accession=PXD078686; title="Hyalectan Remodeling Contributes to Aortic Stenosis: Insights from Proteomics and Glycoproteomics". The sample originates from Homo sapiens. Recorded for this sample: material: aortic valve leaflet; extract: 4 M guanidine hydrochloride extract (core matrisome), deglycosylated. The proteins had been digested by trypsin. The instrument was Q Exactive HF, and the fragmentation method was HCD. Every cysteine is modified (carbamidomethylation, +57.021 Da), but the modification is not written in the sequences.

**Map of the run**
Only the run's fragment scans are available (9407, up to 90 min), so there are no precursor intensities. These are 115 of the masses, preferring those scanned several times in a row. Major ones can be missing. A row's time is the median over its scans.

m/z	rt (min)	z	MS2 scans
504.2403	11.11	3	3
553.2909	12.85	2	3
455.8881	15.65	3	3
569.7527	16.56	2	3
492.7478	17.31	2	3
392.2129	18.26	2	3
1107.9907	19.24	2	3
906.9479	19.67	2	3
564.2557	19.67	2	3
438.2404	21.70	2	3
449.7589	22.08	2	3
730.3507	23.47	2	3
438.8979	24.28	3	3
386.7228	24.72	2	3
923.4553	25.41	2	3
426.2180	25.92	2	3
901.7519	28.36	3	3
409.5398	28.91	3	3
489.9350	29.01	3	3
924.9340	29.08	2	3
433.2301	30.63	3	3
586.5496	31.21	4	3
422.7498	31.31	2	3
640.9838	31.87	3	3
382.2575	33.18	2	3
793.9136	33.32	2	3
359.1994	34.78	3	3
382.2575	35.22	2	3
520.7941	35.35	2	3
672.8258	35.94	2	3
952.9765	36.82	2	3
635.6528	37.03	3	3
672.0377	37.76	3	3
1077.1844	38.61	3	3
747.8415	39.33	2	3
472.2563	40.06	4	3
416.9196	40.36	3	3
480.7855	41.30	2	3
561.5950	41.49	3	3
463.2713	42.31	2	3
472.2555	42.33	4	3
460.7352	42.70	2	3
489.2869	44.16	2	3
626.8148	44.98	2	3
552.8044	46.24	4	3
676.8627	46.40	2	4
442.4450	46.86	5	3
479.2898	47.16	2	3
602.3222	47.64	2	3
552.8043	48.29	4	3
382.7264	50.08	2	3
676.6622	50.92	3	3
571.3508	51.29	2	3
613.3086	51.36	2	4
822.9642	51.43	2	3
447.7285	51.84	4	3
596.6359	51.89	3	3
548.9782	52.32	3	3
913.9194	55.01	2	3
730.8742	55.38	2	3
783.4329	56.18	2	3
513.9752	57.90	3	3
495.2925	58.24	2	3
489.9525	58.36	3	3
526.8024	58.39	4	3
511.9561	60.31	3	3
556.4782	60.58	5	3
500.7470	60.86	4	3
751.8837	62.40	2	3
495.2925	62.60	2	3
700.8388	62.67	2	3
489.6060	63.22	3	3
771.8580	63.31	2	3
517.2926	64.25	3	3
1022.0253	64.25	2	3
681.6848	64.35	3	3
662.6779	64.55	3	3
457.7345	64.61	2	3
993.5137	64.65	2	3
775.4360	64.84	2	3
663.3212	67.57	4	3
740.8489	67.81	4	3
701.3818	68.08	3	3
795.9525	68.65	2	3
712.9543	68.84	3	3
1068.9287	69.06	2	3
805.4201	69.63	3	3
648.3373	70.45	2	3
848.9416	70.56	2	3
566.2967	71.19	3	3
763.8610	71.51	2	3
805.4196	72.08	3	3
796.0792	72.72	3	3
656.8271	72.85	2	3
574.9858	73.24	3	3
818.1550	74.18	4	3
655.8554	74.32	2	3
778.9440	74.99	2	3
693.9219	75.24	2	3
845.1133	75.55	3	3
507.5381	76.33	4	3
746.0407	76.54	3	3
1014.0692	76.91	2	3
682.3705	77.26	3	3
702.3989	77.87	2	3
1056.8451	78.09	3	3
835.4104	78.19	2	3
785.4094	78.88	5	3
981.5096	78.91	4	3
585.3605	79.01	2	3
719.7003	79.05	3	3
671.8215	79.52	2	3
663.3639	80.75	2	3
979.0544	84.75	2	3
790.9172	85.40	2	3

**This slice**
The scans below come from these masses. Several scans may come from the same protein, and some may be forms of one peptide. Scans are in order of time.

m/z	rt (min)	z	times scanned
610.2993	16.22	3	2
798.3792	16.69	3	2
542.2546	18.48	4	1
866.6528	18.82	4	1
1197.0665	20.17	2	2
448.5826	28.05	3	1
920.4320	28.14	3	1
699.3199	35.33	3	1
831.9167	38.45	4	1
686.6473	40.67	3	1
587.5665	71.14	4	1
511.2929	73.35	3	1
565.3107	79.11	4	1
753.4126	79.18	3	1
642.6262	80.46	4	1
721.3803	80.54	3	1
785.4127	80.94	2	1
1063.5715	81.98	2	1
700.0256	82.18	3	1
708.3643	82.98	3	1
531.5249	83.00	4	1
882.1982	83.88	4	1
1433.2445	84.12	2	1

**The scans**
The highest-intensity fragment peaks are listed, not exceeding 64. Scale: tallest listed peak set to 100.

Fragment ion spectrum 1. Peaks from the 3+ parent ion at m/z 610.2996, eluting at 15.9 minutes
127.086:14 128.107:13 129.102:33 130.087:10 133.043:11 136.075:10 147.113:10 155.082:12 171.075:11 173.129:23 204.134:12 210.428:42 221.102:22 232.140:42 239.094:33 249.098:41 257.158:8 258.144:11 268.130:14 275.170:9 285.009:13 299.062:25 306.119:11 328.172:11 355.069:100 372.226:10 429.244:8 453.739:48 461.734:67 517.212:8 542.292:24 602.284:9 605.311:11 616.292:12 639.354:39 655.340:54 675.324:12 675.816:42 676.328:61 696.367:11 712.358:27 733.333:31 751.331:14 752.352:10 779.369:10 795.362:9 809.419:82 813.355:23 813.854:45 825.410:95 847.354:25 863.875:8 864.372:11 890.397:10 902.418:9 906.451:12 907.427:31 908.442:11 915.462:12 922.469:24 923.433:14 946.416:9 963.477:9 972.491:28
Match: VGPP[Oxidation]GPSGNAGPP[Oxidation]GP[Oxidation]P[Oxidation]GPAGK
Certainty: weak
Alternative assignments: none found
Protein: Collagen alpha-1(I) chain (COL1A1, P02452), if the peptide is right
Fragment assignments:
a2+	129.10
y1-NH3+	130.09
y1+	147.11
y2+	204.13
y3-H2O+	257.16
y3-NH3+	258.14
int(GPP[Oxidation])	268.13
y3+	275.17
y7++	328.17
y4+	372.23
y5+	429.24
y10++	461.73
y6+	542.29
y7+	655.34
y8+	712.36
b9+	779.37
y9+	825.41
b11-NH3+	890.40
b11+	907.43
y10+	922.47

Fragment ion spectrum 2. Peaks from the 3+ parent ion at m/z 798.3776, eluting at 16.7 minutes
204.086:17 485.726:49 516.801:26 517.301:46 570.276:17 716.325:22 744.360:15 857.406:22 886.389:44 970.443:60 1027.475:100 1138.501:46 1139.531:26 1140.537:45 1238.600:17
Match: GDTGAKGEP[Oxidation]GPVGVQGP[Oxidation]P[Oxidation]GPAGEEGK
Certainty: very weak
Alternative assignments: none found
Protein: Collagen alpha-1(I) chain (COL1A1, P02452), if the peptide is right
Fragment assignments:
y10++	485.73
b13++	570.28
b8+	716.33
y8+	744.36
y9+	857.41
b10+	886.39
y10+	970.44
y11+	1027.48
y12-NH3+	1138.50
b13+	1139.53
b14+	1238.60

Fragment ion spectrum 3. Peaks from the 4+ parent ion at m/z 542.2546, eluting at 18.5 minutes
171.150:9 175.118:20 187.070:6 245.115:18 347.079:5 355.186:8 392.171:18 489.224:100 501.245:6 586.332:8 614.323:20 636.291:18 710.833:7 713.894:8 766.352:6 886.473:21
Match: RSEQLKEESEGEQFPGCR
Certainty: strong
Alternative assignments: none found
Protein: Spondin-1 (SPON1, Q9HCB6)
Fragment assignments:
y1+	175.12
int(EG)	187.07
y4++	245.12
y3+	392.17
y4+	489.22
b4+	501.25
a5+	586.33
b5+	614.32
y5+	636.29

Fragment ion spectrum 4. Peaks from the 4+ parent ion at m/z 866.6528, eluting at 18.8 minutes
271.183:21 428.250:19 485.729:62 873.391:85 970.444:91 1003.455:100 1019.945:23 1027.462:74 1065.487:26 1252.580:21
Match: no reliable match

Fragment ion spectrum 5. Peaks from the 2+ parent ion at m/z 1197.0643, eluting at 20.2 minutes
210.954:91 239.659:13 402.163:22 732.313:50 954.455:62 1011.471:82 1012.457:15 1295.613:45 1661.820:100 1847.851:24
Match: not identified

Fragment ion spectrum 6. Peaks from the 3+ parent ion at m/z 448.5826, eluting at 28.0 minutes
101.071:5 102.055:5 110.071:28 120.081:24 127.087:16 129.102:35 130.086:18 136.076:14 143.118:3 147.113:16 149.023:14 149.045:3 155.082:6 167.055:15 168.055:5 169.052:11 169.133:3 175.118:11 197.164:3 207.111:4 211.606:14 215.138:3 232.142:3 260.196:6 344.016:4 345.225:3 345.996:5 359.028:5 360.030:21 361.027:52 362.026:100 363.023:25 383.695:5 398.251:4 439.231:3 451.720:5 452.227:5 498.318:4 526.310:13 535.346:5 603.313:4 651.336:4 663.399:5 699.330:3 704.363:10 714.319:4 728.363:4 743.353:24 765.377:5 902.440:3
Match: KLTVHNFDELK
Certainty: very strong
Alternative assignments: none found
Protein: Collagen alpha-6(VI) chain (COL6A6, A6NMZ7)
Fragment assignments:
E immonium	102.06
H immonium	110.07
F immonium	120.08
y1-H2O+	129.10
y1-NH3+	130.09
y1+	147.11
y2+	260.20
y7++	451.72
y5+	651.34
y6+	765.38
y7+	902.44

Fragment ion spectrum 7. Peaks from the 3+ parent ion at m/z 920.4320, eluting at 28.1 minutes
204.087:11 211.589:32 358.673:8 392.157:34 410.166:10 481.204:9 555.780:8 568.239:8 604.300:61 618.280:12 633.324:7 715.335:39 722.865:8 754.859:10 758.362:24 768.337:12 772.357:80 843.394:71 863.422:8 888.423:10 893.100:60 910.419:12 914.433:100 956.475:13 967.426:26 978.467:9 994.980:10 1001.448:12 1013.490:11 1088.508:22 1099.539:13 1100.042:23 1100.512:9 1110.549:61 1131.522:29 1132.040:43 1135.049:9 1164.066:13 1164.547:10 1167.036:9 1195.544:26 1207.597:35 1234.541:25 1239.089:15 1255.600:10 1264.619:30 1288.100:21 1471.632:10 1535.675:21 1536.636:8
Match: QGPSGASGERGPP[Oxidation]GP[Oxidation]MGPPGLAGPP[Oxidation]GESGR
Certainty: weak
Alternative assignments: QGPSGASGERGPP[Oxidation]GPM[Oxidation]GPPGLAGPP[Oxidation]GESGR - very weak
Protein: Collagen alpha-1(I) chain (COL1A1, P02452), if the peptide is right
Fragment assignments for the leading candidate:
b5-NH3+	410.17
b6-NH3+	481.20
y12++	555.78
b7-NH3+	568.24
y13++	604.30
y6+	618.28
y7+	715.34
y16++	754.86
b17-NH3++	768.34
y8+	772.36
y9+	843.39
y19++	888.42
prec-H2O+++	914.43
y10+	956.48
b11-NH3+	967.43
y21++	994.98
y11+	1013.49
y12+	1110.55
y24++	1131.52
y25++	1167.04
y26++	1195.54
y13+	1207.60
b14-NH3+	1234.54
y27++	1239.09
y14+	1264.62
b17-NH3+	1535.68

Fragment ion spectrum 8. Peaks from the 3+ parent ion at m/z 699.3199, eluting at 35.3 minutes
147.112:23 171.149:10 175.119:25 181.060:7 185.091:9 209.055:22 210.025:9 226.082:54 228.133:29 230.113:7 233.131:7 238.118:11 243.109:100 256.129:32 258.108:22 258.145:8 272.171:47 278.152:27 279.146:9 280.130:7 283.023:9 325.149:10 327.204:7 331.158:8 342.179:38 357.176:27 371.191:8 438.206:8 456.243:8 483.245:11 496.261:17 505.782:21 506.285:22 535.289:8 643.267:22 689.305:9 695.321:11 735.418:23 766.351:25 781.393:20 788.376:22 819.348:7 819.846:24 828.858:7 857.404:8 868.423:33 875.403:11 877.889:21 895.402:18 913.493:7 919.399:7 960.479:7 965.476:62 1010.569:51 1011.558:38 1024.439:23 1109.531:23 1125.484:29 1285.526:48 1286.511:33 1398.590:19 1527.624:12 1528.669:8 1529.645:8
Match: NQVVQEICTEEACKEMK
Certainty: very strong
Alternative assignments: none found
Protein: Collagen alpha-6(VI) chain (COL6A6, A6NMZ7)
Fragment assignments:
y1+	147.11
b2-NH3+	226.08
b2+	243.11
y2+	278.15
b3-NH3+	325.15
int(QVV)	327.20
b3+	342.18
int(VQE)	357.18
int(QEI)	371.19
int(VVQE)	456.24
y4+	535.29
y10++	643.27
y5+	695.32
y6+	766.35
y13-H2O++	819.35
y13-NH3++	819.85
y14++	877.89
y7+	895.40
y8+	1024.44
y9+	1125.48
y10+	1285.53
y11+	1398.59
y12+	1527.62

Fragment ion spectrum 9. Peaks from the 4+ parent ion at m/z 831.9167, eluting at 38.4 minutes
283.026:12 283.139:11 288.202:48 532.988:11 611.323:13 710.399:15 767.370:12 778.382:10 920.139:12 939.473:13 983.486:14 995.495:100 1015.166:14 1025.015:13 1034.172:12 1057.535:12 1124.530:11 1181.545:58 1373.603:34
Match: GPAGPMGLTGRP[Oxidation]GPVGP[Oxidation]P[Oxidation]GSGGLKGEP[Oxidation]GDVGPQGPR
Certainty: very weak
Alternative assignments: GPAGPMGLTGRP[Oxidation]GP[Oxidation]VGPP[Oxidation]GSGGLKGEP[Oxidation]GDVGPQGPR - very weak
Protein: Collagen alpha-1(V) chain (COL5A1, P20908), if the peptide is right
Fragment assignments for the leading candidate:
b4+	283.14
y6+	611.32
y7+	710.40
b11+	995.50
y34+++	1057.54
y11+	1124.53
y12+	1181.55

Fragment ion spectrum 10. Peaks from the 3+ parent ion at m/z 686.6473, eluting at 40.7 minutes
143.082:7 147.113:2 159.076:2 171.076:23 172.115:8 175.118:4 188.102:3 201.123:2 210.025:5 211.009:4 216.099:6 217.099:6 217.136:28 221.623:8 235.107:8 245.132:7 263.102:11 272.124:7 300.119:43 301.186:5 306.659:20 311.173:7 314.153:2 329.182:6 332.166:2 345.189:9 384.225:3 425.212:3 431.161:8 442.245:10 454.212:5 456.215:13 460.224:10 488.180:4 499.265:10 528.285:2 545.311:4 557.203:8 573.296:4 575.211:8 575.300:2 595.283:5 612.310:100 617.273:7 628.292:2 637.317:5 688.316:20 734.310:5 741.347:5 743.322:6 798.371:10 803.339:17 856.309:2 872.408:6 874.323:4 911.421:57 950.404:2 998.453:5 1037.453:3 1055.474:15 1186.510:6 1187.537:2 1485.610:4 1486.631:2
Match: MISAGLP[Oxidation]GEMGSP[Oxidation]GEP[Oxidation]GPP[Oxidation]GR
Certainty: moderate
Alternative assignments: none found
Protein: Collagen alpha-6(VI) chain (COL6A6, A6NMZ7), if the peptide is right
Fragment assignments:
int(P[Oxidation]G-CO)	143.08
int(SA)	159.08
int(P[Oxidation]G)	171.08
y1+	175.12
int(IS)	201.12
int(SAG)	216.10
a2+	217.14
y4++	221.62
b2+	245.13
int(P[Oxidation]GE)	300.12
y6++	306.66
b3-H2O+	314.15
int(ISAG)	329.18
b3+	332.17
y3+	345.19
y4-NH3+	425.21
int(P[Oxidation]GEM)	431.16
y4+	442.25
y9++	456.22
b5+	460.22
int(P[Oxidation]GEMG)	488.18
y5+	499.27
a6+	545.31
b6+	573.30
int(P[Oxidation]GEMGS)	575.21
y6-NH3+	595.28
y6+	612.31
y15-H2O++	734.31
y7+	741.35
y15++	743.32
y8+	798.37
b9+	872.41
y9+	911.42
y10+	998.45
y11-H2O+	1037.45
y11+	1055.47
y12+	1186.51
y15+	1485.61

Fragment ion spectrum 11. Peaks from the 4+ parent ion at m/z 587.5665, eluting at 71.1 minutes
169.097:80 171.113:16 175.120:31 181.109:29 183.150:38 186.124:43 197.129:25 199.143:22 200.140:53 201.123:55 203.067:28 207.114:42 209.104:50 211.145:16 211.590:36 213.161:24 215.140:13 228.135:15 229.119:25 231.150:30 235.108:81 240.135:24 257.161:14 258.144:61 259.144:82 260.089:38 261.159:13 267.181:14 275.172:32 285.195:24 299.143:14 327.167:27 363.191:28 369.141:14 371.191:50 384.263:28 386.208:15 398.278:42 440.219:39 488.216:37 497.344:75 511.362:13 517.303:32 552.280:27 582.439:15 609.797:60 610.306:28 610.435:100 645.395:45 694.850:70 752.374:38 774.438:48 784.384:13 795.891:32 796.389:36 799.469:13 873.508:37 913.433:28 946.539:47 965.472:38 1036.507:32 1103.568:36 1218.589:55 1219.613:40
Match: GKVVLLFSDGLDDDVEKLEQK
Certainty: very strong
Alternative assignments: none found
Protein: Collagen alpha-6(VI) chain (COL6A6, A6NMZ7)
Fragment assignments:
b2-NH3+	169.10
int(GL)	171.11
b2+	186.12
int(VV)	199.14
int(LD-CO)	201.12
int(SD)	203.07
int(FS-CO)	207.11
int(VL)	213.16
int(LD)	229.12
int(FS)	235.11
y2-H2O+	257.16
y2-NH3+	258.14
int(SDG)	260.09
int(LF)	261.16
b3-H2O+	267.18
y2+	275.17
b3+	285.20
int(LEQ)	371.19
b4+	384.26
y3-H2O+	386.21
b5+	497.34
y4+	517.30
y9++	552.28
a6+	582.44
y10++	609.80
b6+	610.44
y5+	645.40
y12++	694.85
y13++	752.37
y6+	774.44
y14++	795.89
y14++ M+1	796.39
y7+	873.51
y9+	1103.57
y10+	1218.59

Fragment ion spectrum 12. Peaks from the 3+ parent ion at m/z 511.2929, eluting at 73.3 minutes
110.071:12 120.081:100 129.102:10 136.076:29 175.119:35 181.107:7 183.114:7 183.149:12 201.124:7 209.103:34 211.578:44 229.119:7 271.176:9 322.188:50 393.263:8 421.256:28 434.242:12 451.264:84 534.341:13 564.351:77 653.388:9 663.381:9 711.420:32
Match: AHLVIEGTFIYLR
Certainty: very strong
Alternative assignments: none found
Protein: Collagen alpha-1(XV) chain (COL15A1, P39059)
Fragment assignments:
H immonium	110.07
F immonium	120.08
Y immonium	136.08
y1+	175.12
a2+	181.11
b2+	209.10
y2-NH3+	271.18
b3+	322.19
a4+	393.26
b4+	421.26
y3-NH3+	434.24
y3+	451.26
b5+	534.34
y4+	564.35
y11-H2O++	653.39
b6+	663.38
y5+	711.42

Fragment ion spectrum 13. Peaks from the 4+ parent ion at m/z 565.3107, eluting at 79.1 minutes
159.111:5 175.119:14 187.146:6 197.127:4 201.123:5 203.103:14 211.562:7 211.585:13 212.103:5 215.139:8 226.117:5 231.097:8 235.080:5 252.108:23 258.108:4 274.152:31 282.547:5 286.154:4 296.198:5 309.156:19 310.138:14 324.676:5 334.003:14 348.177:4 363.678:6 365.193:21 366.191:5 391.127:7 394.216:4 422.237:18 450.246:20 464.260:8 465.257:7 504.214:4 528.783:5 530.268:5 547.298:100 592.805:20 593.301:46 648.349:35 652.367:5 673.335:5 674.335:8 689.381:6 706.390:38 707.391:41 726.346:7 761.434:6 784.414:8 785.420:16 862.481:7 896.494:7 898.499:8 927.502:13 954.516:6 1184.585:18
Match: TECIKPVVQEVLTITPFQR
Certainty: very strong
Alternative assignments: none found
Protein: Complement component C6 (C6, P13671)
Fragment assignments:
y1+	175.12
int(LT-CO)	187.15
int(PV)	197.13
a2+	203.10
int(LT)	215.14
b2+	231.10
int(QE)	258.11
y4++	274.15
y2-NH3+	286.15
int(PVV)	296.20
y5++	324.68
b3+	391.13
y3+	450.25
b8++	464.26
b4+	504.21
y4-NH3+	530.27
y4+	547.30
b10++	592.81
y5+	648.35
int(PVVQEV)	652.37
y12-NH3++	707.39
y6+	761.43
y7+	862.48
b16-NH3++	896.49
b8+	927.50
b10+	1184.59

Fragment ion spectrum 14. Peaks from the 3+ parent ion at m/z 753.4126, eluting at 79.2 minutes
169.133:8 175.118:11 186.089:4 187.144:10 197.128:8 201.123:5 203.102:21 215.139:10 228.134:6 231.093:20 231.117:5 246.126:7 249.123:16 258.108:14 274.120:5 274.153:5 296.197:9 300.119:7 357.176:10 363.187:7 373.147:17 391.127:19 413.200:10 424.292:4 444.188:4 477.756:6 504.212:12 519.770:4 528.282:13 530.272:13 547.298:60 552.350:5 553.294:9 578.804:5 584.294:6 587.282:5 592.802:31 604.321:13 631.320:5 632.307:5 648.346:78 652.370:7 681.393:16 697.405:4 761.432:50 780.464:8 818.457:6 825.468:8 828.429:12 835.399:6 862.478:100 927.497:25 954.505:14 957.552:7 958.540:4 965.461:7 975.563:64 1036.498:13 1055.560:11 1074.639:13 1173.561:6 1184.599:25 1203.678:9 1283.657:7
The same neutral mass as scan 13, in a different charge state and at about the same time. Shared peaks include scan 13's b10+, b10++, y1+, y4+, y4++, y5+, y6+ and y7+.
Match: TECIKPVVQEVLTITPFQR
Certainty: very strong
Alternative assignments: none found
Protein: Complement component C6 (C6, P13671)
Fragment assignments:
int(PV-CO)	169.13
y1+	175.12
int(LT-CO)	187.14
int(PV)	197.13
a2+	203.10
int(LT)	215.14
int(VQ)	228.13
int(CI-CO)	246.13
int(QE)	258.11
int(CI)	274.12
y4++	274.15
int(PVV)	296.20
int(VQE)	357.18
b3+	391.13
int(KPVV)	424.29
b4+	504.21
b9-NH3++	519.77
b9++	528.28
y4-NH3+	530.27
y4+	547.30
int(PVVQE)	553.29
b10-NH3++	584.29
b10++	592.80
y5-NH3+	631.32
b5+	632.31
y5+	648.35
int(PVVQEV)	652.37
y6+	761.43
b7+	828.43
y7+	862.48
b8+	927.50
y8-H2O+	957.55
y8-NH3+	958.54
y8+	975.56
b9+	1055.56
y9+	1074.64
b10+	1184.60
y10+	1203.68
b11+	1283.66
Looks chimeric with: EFNAETFTFHADICTLSEK (3+, m/z 754.01): y3+ 363.19, y8+ 965.46, y9+ 1036.50, y10+ 1173.56

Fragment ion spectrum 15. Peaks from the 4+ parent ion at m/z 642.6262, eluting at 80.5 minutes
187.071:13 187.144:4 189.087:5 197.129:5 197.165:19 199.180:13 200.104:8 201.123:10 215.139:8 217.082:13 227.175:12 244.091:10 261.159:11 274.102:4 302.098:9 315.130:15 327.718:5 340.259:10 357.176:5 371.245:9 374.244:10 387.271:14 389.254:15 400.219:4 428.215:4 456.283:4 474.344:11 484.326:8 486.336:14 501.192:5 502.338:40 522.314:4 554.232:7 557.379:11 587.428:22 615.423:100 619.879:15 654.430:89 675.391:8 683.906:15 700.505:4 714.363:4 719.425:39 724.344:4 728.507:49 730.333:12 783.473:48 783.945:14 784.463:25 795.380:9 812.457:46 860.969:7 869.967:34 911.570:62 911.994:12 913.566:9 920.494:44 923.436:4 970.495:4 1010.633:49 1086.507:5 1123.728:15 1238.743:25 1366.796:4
Match: KFLILITDGEAQDIVKEPAVVLR
Certainty: very strong
Alternative assignments: none found
Protein: Collagen alpha-6(VI) chain (COL6A6, A6NMZ7)
Fragment assignments:
int(GE)	187.07
int(IT-CO)	187.14
int(TD-CO)	189.09
int(IT-H2O)	197.13
int(LI-CO)	199.18
int(AQ)	200.10
int(IT)	215.14
int(TD)	217.08
int(LI)	227.18
int(QD)	244.09
int(FL)	261.16
int(TDG)	274.10
int(DGE)	302.10
int(AQD)	315.13
y6++	327.72
int(LIL)	340.26
int(QDI)	357.18
b3-H2O+	371.25
int(FLI)	374.24
y3+	387.27
b3+	389.25
int(AQDI)	428.22
y8++	456.28
a4+	474.34
b4-H2O+	484.33
y4+	486.34
b4+	502.34
y5+	557.38
a5+	587.43
b5+	615.42
y11++	619.88
y6+	654.43
y12-NH3++	675.39
y12++	683.91
y13++	719.43
b6+	728.51
y7+	783.47
y14++	783.95
y15++	812.46
y16-H2O++	860.97
y16++	869.97
y8+	911.57
y17++	920.49
y9+	1010.63
y10+	1123.73
y11+	1238.74
y12+	1366.80

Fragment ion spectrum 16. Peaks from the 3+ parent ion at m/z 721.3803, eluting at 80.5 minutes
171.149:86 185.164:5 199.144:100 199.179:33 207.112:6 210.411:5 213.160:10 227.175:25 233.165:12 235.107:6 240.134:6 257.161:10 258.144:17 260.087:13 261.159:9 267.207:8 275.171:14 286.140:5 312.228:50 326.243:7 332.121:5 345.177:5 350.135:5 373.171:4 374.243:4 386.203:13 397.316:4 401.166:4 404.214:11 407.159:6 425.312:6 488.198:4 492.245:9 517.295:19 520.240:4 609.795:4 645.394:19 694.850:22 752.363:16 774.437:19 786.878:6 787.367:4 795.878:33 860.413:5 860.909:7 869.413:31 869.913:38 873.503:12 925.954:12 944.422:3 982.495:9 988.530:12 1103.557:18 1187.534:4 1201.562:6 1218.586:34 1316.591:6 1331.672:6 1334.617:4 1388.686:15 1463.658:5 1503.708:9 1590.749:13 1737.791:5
Against scan 11, this peptide measures about 185.12 Da lighter. Recurring here: that scan's y5+, y7+, y9+, y10+, y10++, y12++, y13++ and y14++. Moved by the same mass: scan 11's b4+ to 199.14 (b2+ here), b5+ to 312.23 (b3+ here), b6+ to 425.31 (b4+ here).
Match: VVLLFSDGLDDDVEKLEQK
Certainty: very strong
Alternative assignments: none found
Protein: Collagen alpha-6(VI) chain (COL6A6, A6NMZ7)
Fragment assignments:
a2+	171.15
int(VL-CO)	185.16
b2+	199.14
int(LL-CO)	199.18
int(FS-CO)	207.11
int(VL)	213.16
int(LL)	227.18
int(LF-CO)	233.17
int(FS)	235.11
y2-H2O+	257.16
y2-NH3+	258.14
int(SDG)	260.09
int(LF)	261.16
y2+	275.17
int(DGL)	286.14
b3+	312.23
int(VLL)	326.24
int(FSD-H2O)	332.12
int(FSD)	350.14
int(SDGL)	373.17
int(LLF)	374.24
y3-H2O+	386.20
a4+	397.32
int(DGLD)	401.17
y3+	404.21
b4+	425.31
y4+	517.30
y10++	609.80
y5+	645.39
y12++	694.85
y13++	752.36
b7+	774.44
y14-H2O++	786.88
y14-NH3++	787.37
y14++	795.88
y15-H2O++	860.41
y15-H2O++ M+1	860.91
y15++	869.41
y15++ M+1	869.91
y7+	873.50
y16++	925.95
y17++	982.50
y8+	988.53
y9+	1103.56
y10-NH3+	1201.56
y10+	1218.59
y11+	1331.67
b13+	1388.69
y13+	1503.71
y14+	1590.75

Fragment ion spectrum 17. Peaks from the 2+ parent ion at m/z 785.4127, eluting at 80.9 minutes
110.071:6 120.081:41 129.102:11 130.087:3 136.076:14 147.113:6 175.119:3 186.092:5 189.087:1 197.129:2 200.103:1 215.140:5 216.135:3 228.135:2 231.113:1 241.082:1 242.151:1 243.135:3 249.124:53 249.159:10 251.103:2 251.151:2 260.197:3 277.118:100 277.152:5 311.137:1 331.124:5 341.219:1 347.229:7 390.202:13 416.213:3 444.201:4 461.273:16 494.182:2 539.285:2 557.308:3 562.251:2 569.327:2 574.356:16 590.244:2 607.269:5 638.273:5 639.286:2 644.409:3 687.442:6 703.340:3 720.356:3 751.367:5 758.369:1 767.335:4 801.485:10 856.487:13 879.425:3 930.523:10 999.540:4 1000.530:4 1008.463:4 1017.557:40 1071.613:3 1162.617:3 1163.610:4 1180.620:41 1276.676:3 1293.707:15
Match: FEIYSENILNSLK
Certainty: very strong
Alternative assignments: none found
Protein: Collagen alpha-6(VI) chain (COL6A6, A6NMZ7)
Fragment assignments:
F immonium	120.08
y1-H2O+	129.10
y1-NH3+	130.09
Y immonium	136.08
y1+	147.11
int(EI-CO)	215.14
int(NI)	228.14
int(EI)	243.14
a2+	249.12
int(YS)	251.10
y2+	260.20
b2+	277.12
int(SEN)	331.12
int(NIL)	341.22
y3+	347.23
b3+	390.20
y4+	461.27
y5+	574.36
y6+	687.44
y7+	801.49
y8+	930.52
y9-H2O+	999.54
y9-NH3+	1000.53
y9+	1017.56
y10-H2O+	1162.62
y10+	1180.62
y11-NH3+	1276.68
y11+	1293.71
Looks chimeric with: LHEEEIQELQAQIQEQHVQIDVDVSKPDLTAALR (5+, m/z 785.41): y1+ 175.12, b2+ 251.15, y6+ 644.41, b6+ 751.37, y8+ 856.49, b7+ 879.43, b8+ 1008.46, y10+ 1071.61

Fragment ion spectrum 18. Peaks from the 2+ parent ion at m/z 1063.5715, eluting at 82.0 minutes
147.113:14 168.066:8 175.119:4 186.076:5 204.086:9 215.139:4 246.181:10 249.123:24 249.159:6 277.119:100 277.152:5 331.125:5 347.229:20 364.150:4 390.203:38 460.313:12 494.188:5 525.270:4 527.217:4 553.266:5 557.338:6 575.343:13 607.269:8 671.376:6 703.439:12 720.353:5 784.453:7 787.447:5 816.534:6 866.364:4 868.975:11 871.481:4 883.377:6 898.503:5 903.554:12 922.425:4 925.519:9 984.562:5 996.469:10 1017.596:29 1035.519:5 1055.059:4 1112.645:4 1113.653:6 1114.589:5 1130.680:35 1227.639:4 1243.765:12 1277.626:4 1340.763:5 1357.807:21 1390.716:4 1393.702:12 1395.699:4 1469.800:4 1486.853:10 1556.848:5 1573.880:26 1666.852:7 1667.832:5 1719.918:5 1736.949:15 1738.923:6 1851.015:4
Relative to scan 17, this peptide measures about 556.32 Da heavier. The peaks in common include that scan's b2+, b3+ and y1+. Moved by the same mass: that scan's y3+ to 903.55 (y8+ here), y4+ to 1017.60 (y9+ here), y5+ to 1130.68 (y10+ here), y6+ to 1243.77 (y11+ here), y7+ to 1357.81 (y12+ here).
Match: FEIYSENILNSLKDITVK
Certainty: very strong
Alternative assignments: none found
Protein: Collagen alpha-6(VI) chain (COL6A6, A6NMZ7)
Fragment assignments:
y1+	147.11
int(IT)	215.14
y2+	246.18
a2+	249.12
b2+	277.12
int(SEN)	331.13
y3+	347.23
b3+	390.20
y4+	460.31
int(YSEN)	494.19
a4+	525.27
b4+	553.27
y5+	575.34
y6+	703.44
y14++	787.45
b7-NH3+	866.36
y15++	868.98
b7+	883.38
y8+	903.55
y16++	925.52
b8+	996.47
y9+	1017.60
prec-NH3++	1055.06
y10-NH3+	1113.65
y10+	1130.68
y11+	1243.77
y12+	1357.81
y13+	1486.85
y14-NH3+	1556.85
y14+	1573.88
b14+	1666.85
y15-NH3+	1719.92
y15+	1736.95

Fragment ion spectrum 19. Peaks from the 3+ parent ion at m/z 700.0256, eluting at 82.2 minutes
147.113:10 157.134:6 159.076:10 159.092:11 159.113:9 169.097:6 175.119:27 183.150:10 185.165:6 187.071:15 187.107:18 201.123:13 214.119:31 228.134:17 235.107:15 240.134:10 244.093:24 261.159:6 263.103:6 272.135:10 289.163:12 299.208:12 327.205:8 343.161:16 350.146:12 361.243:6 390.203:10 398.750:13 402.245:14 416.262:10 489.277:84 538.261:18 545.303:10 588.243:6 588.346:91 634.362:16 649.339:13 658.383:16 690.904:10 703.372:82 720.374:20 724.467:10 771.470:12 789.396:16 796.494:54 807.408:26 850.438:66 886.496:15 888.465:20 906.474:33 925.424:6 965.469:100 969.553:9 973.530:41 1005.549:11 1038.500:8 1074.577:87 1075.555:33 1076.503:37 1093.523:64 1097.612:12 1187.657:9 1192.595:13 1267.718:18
Match: MKEFLASVVQDFDVSLNR
Certainty: very strong
Alternative assignments: none found
Protein: Collagen alpha-6(VI) chain (COL6A6, A6NMZ7)
Fragment assignments:
int(AS)	159.08
int(SV-CO)	159.11
int(SV-H2O)	169.10
y1+	175.12
int(SV)	187.11
int(SL)	201.12
int(VQ)	228.13
int(DF-CO)	235.11
int(QD)	244.09
int(FL)	261.16
int(DF)	263.10
y2-NH3+	272.14
y2+	289.16
int(VQD)	343.16
int(EFL)	390.20
y3+	402.25
y4+	489.28
y9-H2O++	538.26
y5+	588.35
b5+	649.34
y6+	703.37
b6+	720.37
b7-H2O+	789.40
b7+	807.41
y7+	850.44
b8-H2O+	888.47
b8+	906.47
y8+	965.47
b9+	1005.55
y9-NH3+	1076.50
y9+	1093.52
y10+	1192.60
Looks chimeric with: AAAITSDILEALGR (2+, m/z 700.89): b3+ 214.12, b4+ 327.21, y4+ 416.26, y5+ 545.30, y6+ 658.38, y7+ 771.47, y8+ 886.50, y9+ 973.53, y10+ 1074.58, y11+ 1187.66

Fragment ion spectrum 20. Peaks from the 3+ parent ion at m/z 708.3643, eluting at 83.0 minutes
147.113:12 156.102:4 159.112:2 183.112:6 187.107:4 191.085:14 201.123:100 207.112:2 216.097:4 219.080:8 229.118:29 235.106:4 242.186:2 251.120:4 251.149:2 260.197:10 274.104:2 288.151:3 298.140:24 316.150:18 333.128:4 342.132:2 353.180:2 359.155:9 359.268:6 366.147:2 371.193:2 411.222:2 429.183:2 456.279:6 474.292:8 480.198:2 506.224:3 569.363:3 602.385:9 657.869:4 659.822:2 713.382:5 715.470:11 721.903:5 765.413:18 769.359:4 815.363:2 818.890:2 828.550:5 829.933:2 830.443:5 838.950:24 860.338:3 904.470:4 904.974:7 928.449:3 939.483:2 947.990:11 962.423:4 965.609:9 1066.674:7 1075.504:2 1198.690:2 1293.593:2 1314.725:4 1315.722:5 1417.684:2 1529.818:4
Match: DLSMFSQN[Deamidated]MTHIIKDVIK as its M+2 isotope
Certainty: weak
Alternative assignments: DLSMFSQ[Deamidated]NMTHIIKDVIK as its M+2 isotope - very weak; DLSMFSQNMTHIIKDVIK as its M+3 isotope - very weak
Protein: Collagen alpha-6(VI) chain (COL6A6, A6NMZ7)
Fragment assignments for the leading candidate:
y1+	147.11
int(SM-CO)	191.09
a2+	201.12
int(FS-CO)	207.11
int(SQ)	216.10
int(SM)	219.08
b2+	229.12
int(FS)	235.11
y2-H2O+	242.19
int(HI)	251.15
y2+	260.20
a3+	288.15
b3-H2O+	298.14
b3+	316.15
y3+	359.27
int(SMF)	366.15
b4-H2O+	429.18
y4-H2O+	456.28
y4+	474.29
y5+	602.39
y6+	715.47
y7+	828.55
y8+	965.61
y9+	1066.67

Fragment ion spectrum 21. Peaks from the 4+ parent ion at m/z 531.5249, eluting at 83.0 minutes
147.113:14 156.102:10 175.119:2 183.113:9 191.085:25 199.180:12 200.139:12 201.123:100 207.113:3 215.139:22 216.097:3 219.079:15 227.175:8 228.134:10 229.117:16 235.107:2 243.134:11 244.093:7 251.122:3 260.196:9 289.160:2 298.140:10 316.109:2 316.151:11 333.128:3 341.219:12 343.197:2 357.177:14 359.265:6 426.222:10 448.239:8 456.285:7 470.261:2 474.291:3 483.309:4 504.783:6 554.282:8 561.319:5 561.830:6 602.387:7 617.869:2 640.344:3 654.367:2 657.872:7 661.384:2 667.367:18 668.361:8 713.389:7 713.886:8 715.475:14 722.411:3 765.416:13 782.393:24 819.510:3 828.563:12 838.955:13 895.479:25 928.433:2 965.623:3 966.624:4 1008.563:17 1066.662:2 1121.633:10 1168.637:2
Match: DLSMFSQN[Deamidated]MTHIIKDVIK as its M+2 isotope
Certainty: weak
Alternative assignments: DLSMFSQ[Deamidated]NMTHIIKDVIK as its M+2 isotope - very weak; DLSMFSQNMTHIIKDVIK as its M+3 isotope - very weak
Protein: Collagen alpha-6(VI) chain (COL6A6, A6NMZ7)
Fragment assignments for the leading candidate:
y1+	147.11
a2+	201.12
b2+	229.12
y2+	260.20
b3-H2O+	298.14
b3+	316.15
int(KDV)	343.20
y3+	359.27
y4-H2O+	456.29
y4+	474.29
y8++	483.31
y5+	602.39
y6+	715.48
y7+	828.56
y8+	965.62
y8+ M+1	966.62
y9+	1066.66

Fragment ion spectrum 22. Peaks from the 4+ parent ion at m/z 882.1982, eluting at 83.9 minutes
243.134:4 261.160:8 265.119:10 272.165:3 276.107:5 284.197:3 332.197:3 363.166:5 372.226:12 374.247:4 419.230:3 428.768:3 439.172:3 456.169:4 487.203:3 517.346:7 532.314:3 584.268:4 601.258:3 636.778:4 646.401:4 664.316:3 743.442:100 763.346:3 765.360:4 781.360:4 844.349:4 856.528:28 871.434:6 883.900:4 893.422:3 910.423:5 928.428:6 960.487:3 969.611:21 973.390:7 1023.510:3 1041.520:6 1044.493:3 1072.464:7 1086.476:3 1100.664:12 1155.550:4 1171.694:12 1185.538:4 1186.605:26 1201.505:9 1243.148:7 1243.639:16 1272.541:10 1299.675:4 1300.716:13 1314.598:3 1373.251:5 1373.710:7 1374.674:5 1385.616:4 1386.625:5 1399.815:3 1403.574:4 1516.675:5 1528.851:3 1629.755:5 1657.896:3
Match: YTGN[Deamidated]ASALFILPDQDKMEEVEAMLLPETLKR as its M+2 isotope
Certainty: moderate
Alternative assignments: YTGNASALFILPDQDKMEEVEAMLLPETLKR as its M+3 isotope - very weak
Protein: Alpha-1-antichymotrypsin (SERPINA3, P01011)
Fragment assignments for the leading candidate:
int(LF)	261.16
b2+	265.12
int(ALF)	332.20
y6++	372.23
int(LFI)	374.25
int(SALF)	419.23
y7++	428.77
int(EEVE)	487.20
y4+	517.35
int(PDQDK)	584.27
y5+	646.40
y6+	743.44
y7+	856.53
y8+	969.61
y9+	1100.66
y10+	1171.69
y20++	1186.61
y21++	1243.15
y22++	1299.68
y11+	1300.72
y12+	1399.82
y13+	1528.85
y14+	1657.90

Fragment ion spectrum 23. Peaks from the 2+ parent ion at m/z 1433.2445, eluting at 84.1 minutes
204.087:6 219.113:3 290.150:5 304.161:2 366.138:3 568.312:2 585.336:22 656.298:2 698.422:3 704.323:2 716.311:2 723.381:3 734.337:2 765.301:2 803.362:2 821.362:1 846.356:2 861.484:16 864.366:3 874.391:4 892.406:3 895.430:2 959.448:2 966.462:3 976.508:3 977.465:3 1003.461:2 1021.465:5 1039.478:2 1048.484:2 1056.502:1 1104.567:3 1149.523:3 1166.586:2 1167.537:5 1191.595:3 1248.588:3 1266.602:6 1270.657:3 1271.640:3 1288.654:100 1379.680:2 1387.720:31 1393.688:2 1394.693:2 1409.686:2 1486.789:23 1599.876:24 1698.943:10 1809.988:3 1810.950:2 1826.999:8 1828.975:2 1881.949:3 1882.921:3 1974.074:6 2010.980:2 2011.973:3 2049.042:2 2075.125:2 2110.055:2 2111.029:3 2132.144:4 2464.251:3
Match: AFAIDDTGTFQVIVVPSGADYIPALER
Certainty: very strong
Alternative assignments: none found
Protein: Collagen alpha-6(VI) chain (COL6A6, A6NMZ7)
Fragment assignments:
b2+	219.11
b3+	290.15
y2+	304.16
y5-NH3+	568.31
y5+	585.34
y6+	698.42
b7+	734.34
y7+	861.48
b9-H2O+	874.39
b9+	892.41
y8+	976.51
b10-H2O+	1021.47
b10+	1039.48
y10+	1104.57
b11-H2O+	1149.52
b11+	1167.54
y11+	1191.60
b12-H2O+	1248.59
b12+	1266.60
y12-H2O+	1270.66
y12-NH3+	1271.64
y12+	1288.65
b13+	1379.68
y13+	1387.72
y14+	1486.79
y15+	1599.88
y16+	1698.94
y17-NH3+	1809.99
y17+	1827.00
y18+	1974.07
y19+	2075.13
y20+	2132.14

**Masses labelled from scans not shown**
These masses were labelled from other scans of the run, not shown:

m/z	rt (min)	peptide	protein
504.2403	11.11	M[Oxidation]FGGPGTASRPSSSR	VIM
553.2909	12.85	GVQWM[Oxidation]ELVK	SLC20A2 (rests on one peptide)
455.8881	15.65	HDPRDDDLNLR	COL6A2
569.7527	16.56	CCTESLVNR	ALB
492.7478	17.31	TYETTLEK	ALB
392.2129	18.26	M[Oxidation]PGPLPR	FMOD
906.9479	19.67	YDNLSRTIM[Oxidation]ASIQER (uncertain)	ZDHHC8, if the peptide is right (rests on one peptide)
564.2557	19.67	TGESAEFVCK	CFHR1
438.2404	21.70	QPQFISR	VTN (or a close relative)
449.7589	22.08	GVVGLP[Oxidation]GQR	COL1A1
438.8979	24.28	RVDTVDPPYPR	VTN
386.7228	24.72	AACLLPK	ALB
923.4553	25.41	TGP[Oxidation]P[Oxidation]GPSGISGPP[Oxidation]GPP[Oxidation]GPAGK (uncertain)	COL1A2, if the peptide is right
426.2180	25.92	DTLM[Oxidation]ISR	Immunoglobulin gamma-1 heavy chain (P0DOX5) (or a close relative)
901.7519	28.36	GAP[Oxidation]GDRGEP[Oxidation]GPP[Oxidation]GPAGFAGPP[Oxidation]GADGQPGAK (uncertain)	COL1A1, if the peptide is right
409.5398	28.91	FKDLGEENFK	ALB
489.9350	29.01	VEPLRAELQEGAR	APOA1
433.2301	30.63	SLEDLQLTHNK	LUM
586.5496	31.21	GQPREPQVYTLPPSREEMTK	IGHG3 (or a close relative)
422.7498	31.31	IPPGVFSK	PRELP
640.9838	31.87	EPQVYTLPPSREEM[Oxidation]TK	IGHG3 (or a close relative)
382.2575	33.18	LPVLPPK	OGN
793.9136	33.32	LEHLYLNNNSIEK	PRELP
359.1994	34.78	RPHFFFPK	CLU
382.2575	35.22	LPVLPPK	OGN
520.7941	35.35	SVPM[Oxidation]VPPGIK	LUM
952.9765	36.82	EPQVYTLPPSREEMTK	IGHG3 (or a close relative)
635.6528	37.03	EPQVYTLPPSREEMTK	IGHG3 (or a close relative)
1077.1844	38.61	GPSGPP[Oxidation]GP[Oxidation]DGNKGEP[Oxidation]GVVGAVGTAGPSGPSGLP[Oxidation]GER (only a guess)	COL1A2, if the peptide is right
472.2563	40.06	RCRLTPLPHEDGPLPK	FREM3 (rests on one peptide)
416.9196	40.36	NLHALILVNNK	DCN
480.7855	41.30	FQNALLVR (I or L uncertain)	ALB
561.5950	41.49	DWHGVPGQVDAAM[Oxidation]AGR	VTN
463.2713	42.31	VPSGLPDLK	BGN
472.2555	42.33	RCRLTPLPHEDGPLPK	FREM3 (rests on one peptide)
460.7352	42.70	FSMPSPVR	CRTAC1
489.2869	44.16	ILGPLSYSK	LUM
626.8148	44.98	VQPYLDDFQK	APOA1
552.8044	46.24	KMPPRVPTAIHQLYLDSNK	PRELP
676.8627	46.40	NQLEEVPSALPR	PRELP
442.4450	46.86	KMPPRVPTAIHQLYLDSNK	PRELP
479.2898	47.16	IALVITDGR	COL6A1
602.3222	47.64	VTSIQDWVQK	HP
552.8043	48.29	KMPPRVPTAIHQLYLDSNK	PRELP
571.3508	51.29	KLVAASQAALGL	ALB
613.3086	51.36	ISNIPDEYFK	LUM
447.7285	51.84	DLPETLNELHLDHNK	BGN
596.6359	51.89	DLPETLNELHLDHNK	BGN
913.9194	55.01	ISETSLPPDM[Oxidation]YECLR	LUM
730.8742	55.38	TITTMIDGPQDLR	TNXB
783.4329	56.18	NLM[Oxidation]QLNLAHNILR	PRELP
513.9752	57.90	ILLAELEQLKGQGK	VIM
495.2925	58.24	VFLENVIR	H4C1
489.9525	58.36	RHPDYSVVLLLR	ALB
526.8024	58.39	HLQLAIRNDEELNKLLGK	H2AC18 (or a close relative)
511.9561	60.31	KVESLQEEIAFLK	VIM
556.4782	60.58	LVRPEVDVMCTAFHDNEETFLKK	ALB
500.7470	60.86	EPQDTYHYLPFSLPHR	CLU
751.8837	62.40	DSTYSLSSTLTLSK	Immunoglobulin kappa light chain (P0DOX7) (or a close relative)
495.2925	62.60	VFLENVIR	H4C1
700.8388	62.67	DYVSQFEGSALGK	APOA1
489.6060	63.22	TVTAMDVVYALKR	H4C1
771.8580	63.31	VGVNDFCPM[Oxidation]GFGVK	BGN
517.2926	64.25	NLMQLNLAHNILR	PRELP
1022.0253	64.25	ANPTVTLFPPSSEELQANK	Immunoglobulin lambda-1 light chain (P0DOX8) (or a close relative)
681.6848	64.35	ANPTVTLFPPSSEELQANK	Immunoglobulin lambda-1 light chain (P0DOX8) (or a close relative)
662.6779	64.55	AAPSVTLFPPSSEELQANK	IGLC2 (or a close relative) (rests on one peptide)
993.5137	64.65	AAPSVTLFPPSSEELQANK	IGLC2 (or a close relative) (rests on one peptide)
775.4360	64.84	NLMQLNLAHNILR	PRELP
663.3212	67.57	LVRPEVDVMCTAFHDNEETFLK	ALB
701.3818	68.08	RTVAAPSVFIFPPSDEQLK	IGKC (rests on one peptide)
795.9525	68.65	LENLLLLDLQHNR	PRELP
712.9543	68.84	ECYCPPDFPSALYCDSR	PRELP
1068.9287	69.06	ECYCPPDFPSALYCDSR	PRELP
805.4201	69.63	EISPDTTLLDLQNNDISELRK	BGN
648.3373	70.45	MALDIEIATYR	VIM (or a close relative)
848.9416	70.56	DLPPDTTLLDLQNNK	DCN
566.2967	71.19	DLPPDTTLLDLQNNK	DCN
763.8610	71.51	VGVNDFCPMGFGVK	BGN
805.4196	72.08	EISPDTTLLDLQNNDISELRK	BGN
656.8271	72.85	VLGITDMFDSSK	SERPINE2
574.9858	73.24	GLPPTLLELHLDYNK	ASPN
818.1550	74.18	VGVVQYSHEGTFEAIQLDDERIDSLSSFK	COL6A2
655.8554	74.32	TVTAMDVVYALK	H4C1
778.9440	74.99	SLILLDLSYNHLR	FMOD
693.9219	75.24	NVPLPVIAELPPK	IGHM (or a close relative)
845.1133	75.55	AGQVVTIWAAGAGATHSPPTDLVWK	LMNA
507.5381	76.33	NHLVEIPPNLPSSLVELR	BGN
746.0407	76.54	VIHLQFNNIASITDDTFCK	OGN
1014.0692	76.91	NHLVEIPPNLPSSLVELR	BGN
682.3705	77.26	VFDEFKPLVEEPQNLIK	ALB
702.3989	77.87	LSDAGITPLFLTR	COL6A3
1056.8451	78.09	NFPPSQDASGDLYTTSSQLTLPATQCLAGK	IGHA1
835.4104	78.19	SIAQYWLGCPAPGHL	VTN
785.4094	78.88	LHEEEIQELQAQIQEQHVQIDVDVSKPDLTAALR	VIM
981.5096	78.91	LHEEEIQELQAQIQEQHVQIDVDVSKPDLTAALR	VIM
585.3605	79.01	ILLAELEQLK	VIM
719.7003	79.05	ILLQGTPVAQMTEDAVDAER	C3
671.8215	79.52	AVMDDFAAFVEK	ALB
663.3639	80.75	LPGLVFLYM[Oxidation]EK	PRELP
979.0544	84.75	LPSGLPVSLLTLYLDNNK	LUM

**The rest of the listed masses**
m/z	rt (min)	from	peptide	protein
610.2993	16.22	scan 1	VGPP[Oxidation]GPSGNAGPP[Oxidation]GP[Oxidation]P[Oxidation]GPAGK (uncertain)	COL1A1, if the peptide is right
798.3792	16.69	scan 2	GDTGAKGEP[Oxidation]GPVGVQGP[Oxidation]P[Oxidation]GPAGEEGK (only a guess)	COL1A1, if the peptide is right
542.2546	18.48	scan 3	RSEQLKEESEGEQFPGCR	SPON1
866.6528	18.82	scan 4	no label	-
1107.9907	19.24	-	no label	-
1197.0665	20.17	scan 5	no label	-
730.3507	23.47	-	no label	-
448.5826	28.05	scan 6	KLTVHNFDELK	COL6A6
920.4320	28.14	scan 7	QGPSGASGERGPP[Oxidation]GP[Oxidation]MGPPGLAGPP[Oxidation]GESGR (only a guess)	COL1A1, if the peptide is right
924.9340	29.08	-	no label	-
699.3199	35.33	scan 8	NQVVQEICTEEACKEMK	COL6A6
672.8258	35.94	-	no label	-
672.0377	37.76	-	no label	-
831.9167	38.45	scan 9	GPAGPMGLTGRP[Oxidation]GPVGP[Oxidation]P[Oxidation]GSGGLKGEP[Oxidation]GDVGPQGPR (only a guess)	COL5A1, if the peptide is right
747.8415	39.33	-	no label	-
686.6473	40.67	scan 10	MISAGLP[Oxidation]GEMGSP[Oxidation]GEP[Oxidation]GPP[Oxidation]GR (uncertain)	COL6A6, if the peptide is right
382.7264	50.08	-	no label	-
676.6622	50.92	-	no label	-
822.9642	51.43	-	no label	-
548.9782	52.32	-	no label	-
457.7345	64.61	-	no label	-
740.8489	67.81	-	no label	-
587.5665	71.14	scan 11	GKVVLLFSDGLDDDVEKLEQK	COL6A6
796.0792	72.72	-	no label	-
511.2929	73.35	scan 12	AHLVIEGTFIYLR	COL15A1
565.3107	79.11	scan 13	TECIKPVVQEVLTITPFQR	C6
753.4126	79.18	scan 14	TECIKPVVQEVLTITPFQR	C6
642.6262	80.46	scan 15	KFLILITDGEAQDIVKEPAVVLR	COL6A6
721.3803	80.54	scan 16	VVLLFSDGLDDDVEKLEQK	COL6A6
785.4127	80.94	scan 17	FEIYSENILNSLK	COL6A6
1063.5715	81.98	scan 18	FEIYSENILNSLKDITVK	COL6A6
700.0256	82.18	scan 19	MKEFLASVVQDFDVSLNR	COL6A6
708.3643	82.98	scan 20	DLSMFSQN[Deamidated]MTHIIKDVIK as its M+2 isotope (uncertain)	COL6A6
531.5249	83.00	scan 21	DLSMFSQN[Deamidated]MTHIIKDVIK as its M+2 isotope (uncertain)	COL6A6
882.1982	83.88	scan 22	YTGN[Deamidated]ASALFILPDQDKMEEVEAMLLPETLKR as its M+2 isotope (uncertain)	SERPINA3
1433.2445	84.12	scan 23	AFAIDDTGTFQVIVVPSGADYIPALER	COL6A6
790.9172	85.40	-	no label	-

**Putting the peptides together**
- Scans 6, 8, 11, 15, 16, 17, 18, 19, 20, 21 and 23: 10 peptides of Collagen alpha-6(VI) chain (COL6A6, A6NMZ7). These scans cover residues 191-208, 604-620, 724-746, 1019-1036, 1155-1165, 1254-1271, 1296-1316 and 1909-1935 of its 2263 residues. Scan 10 may belong here too.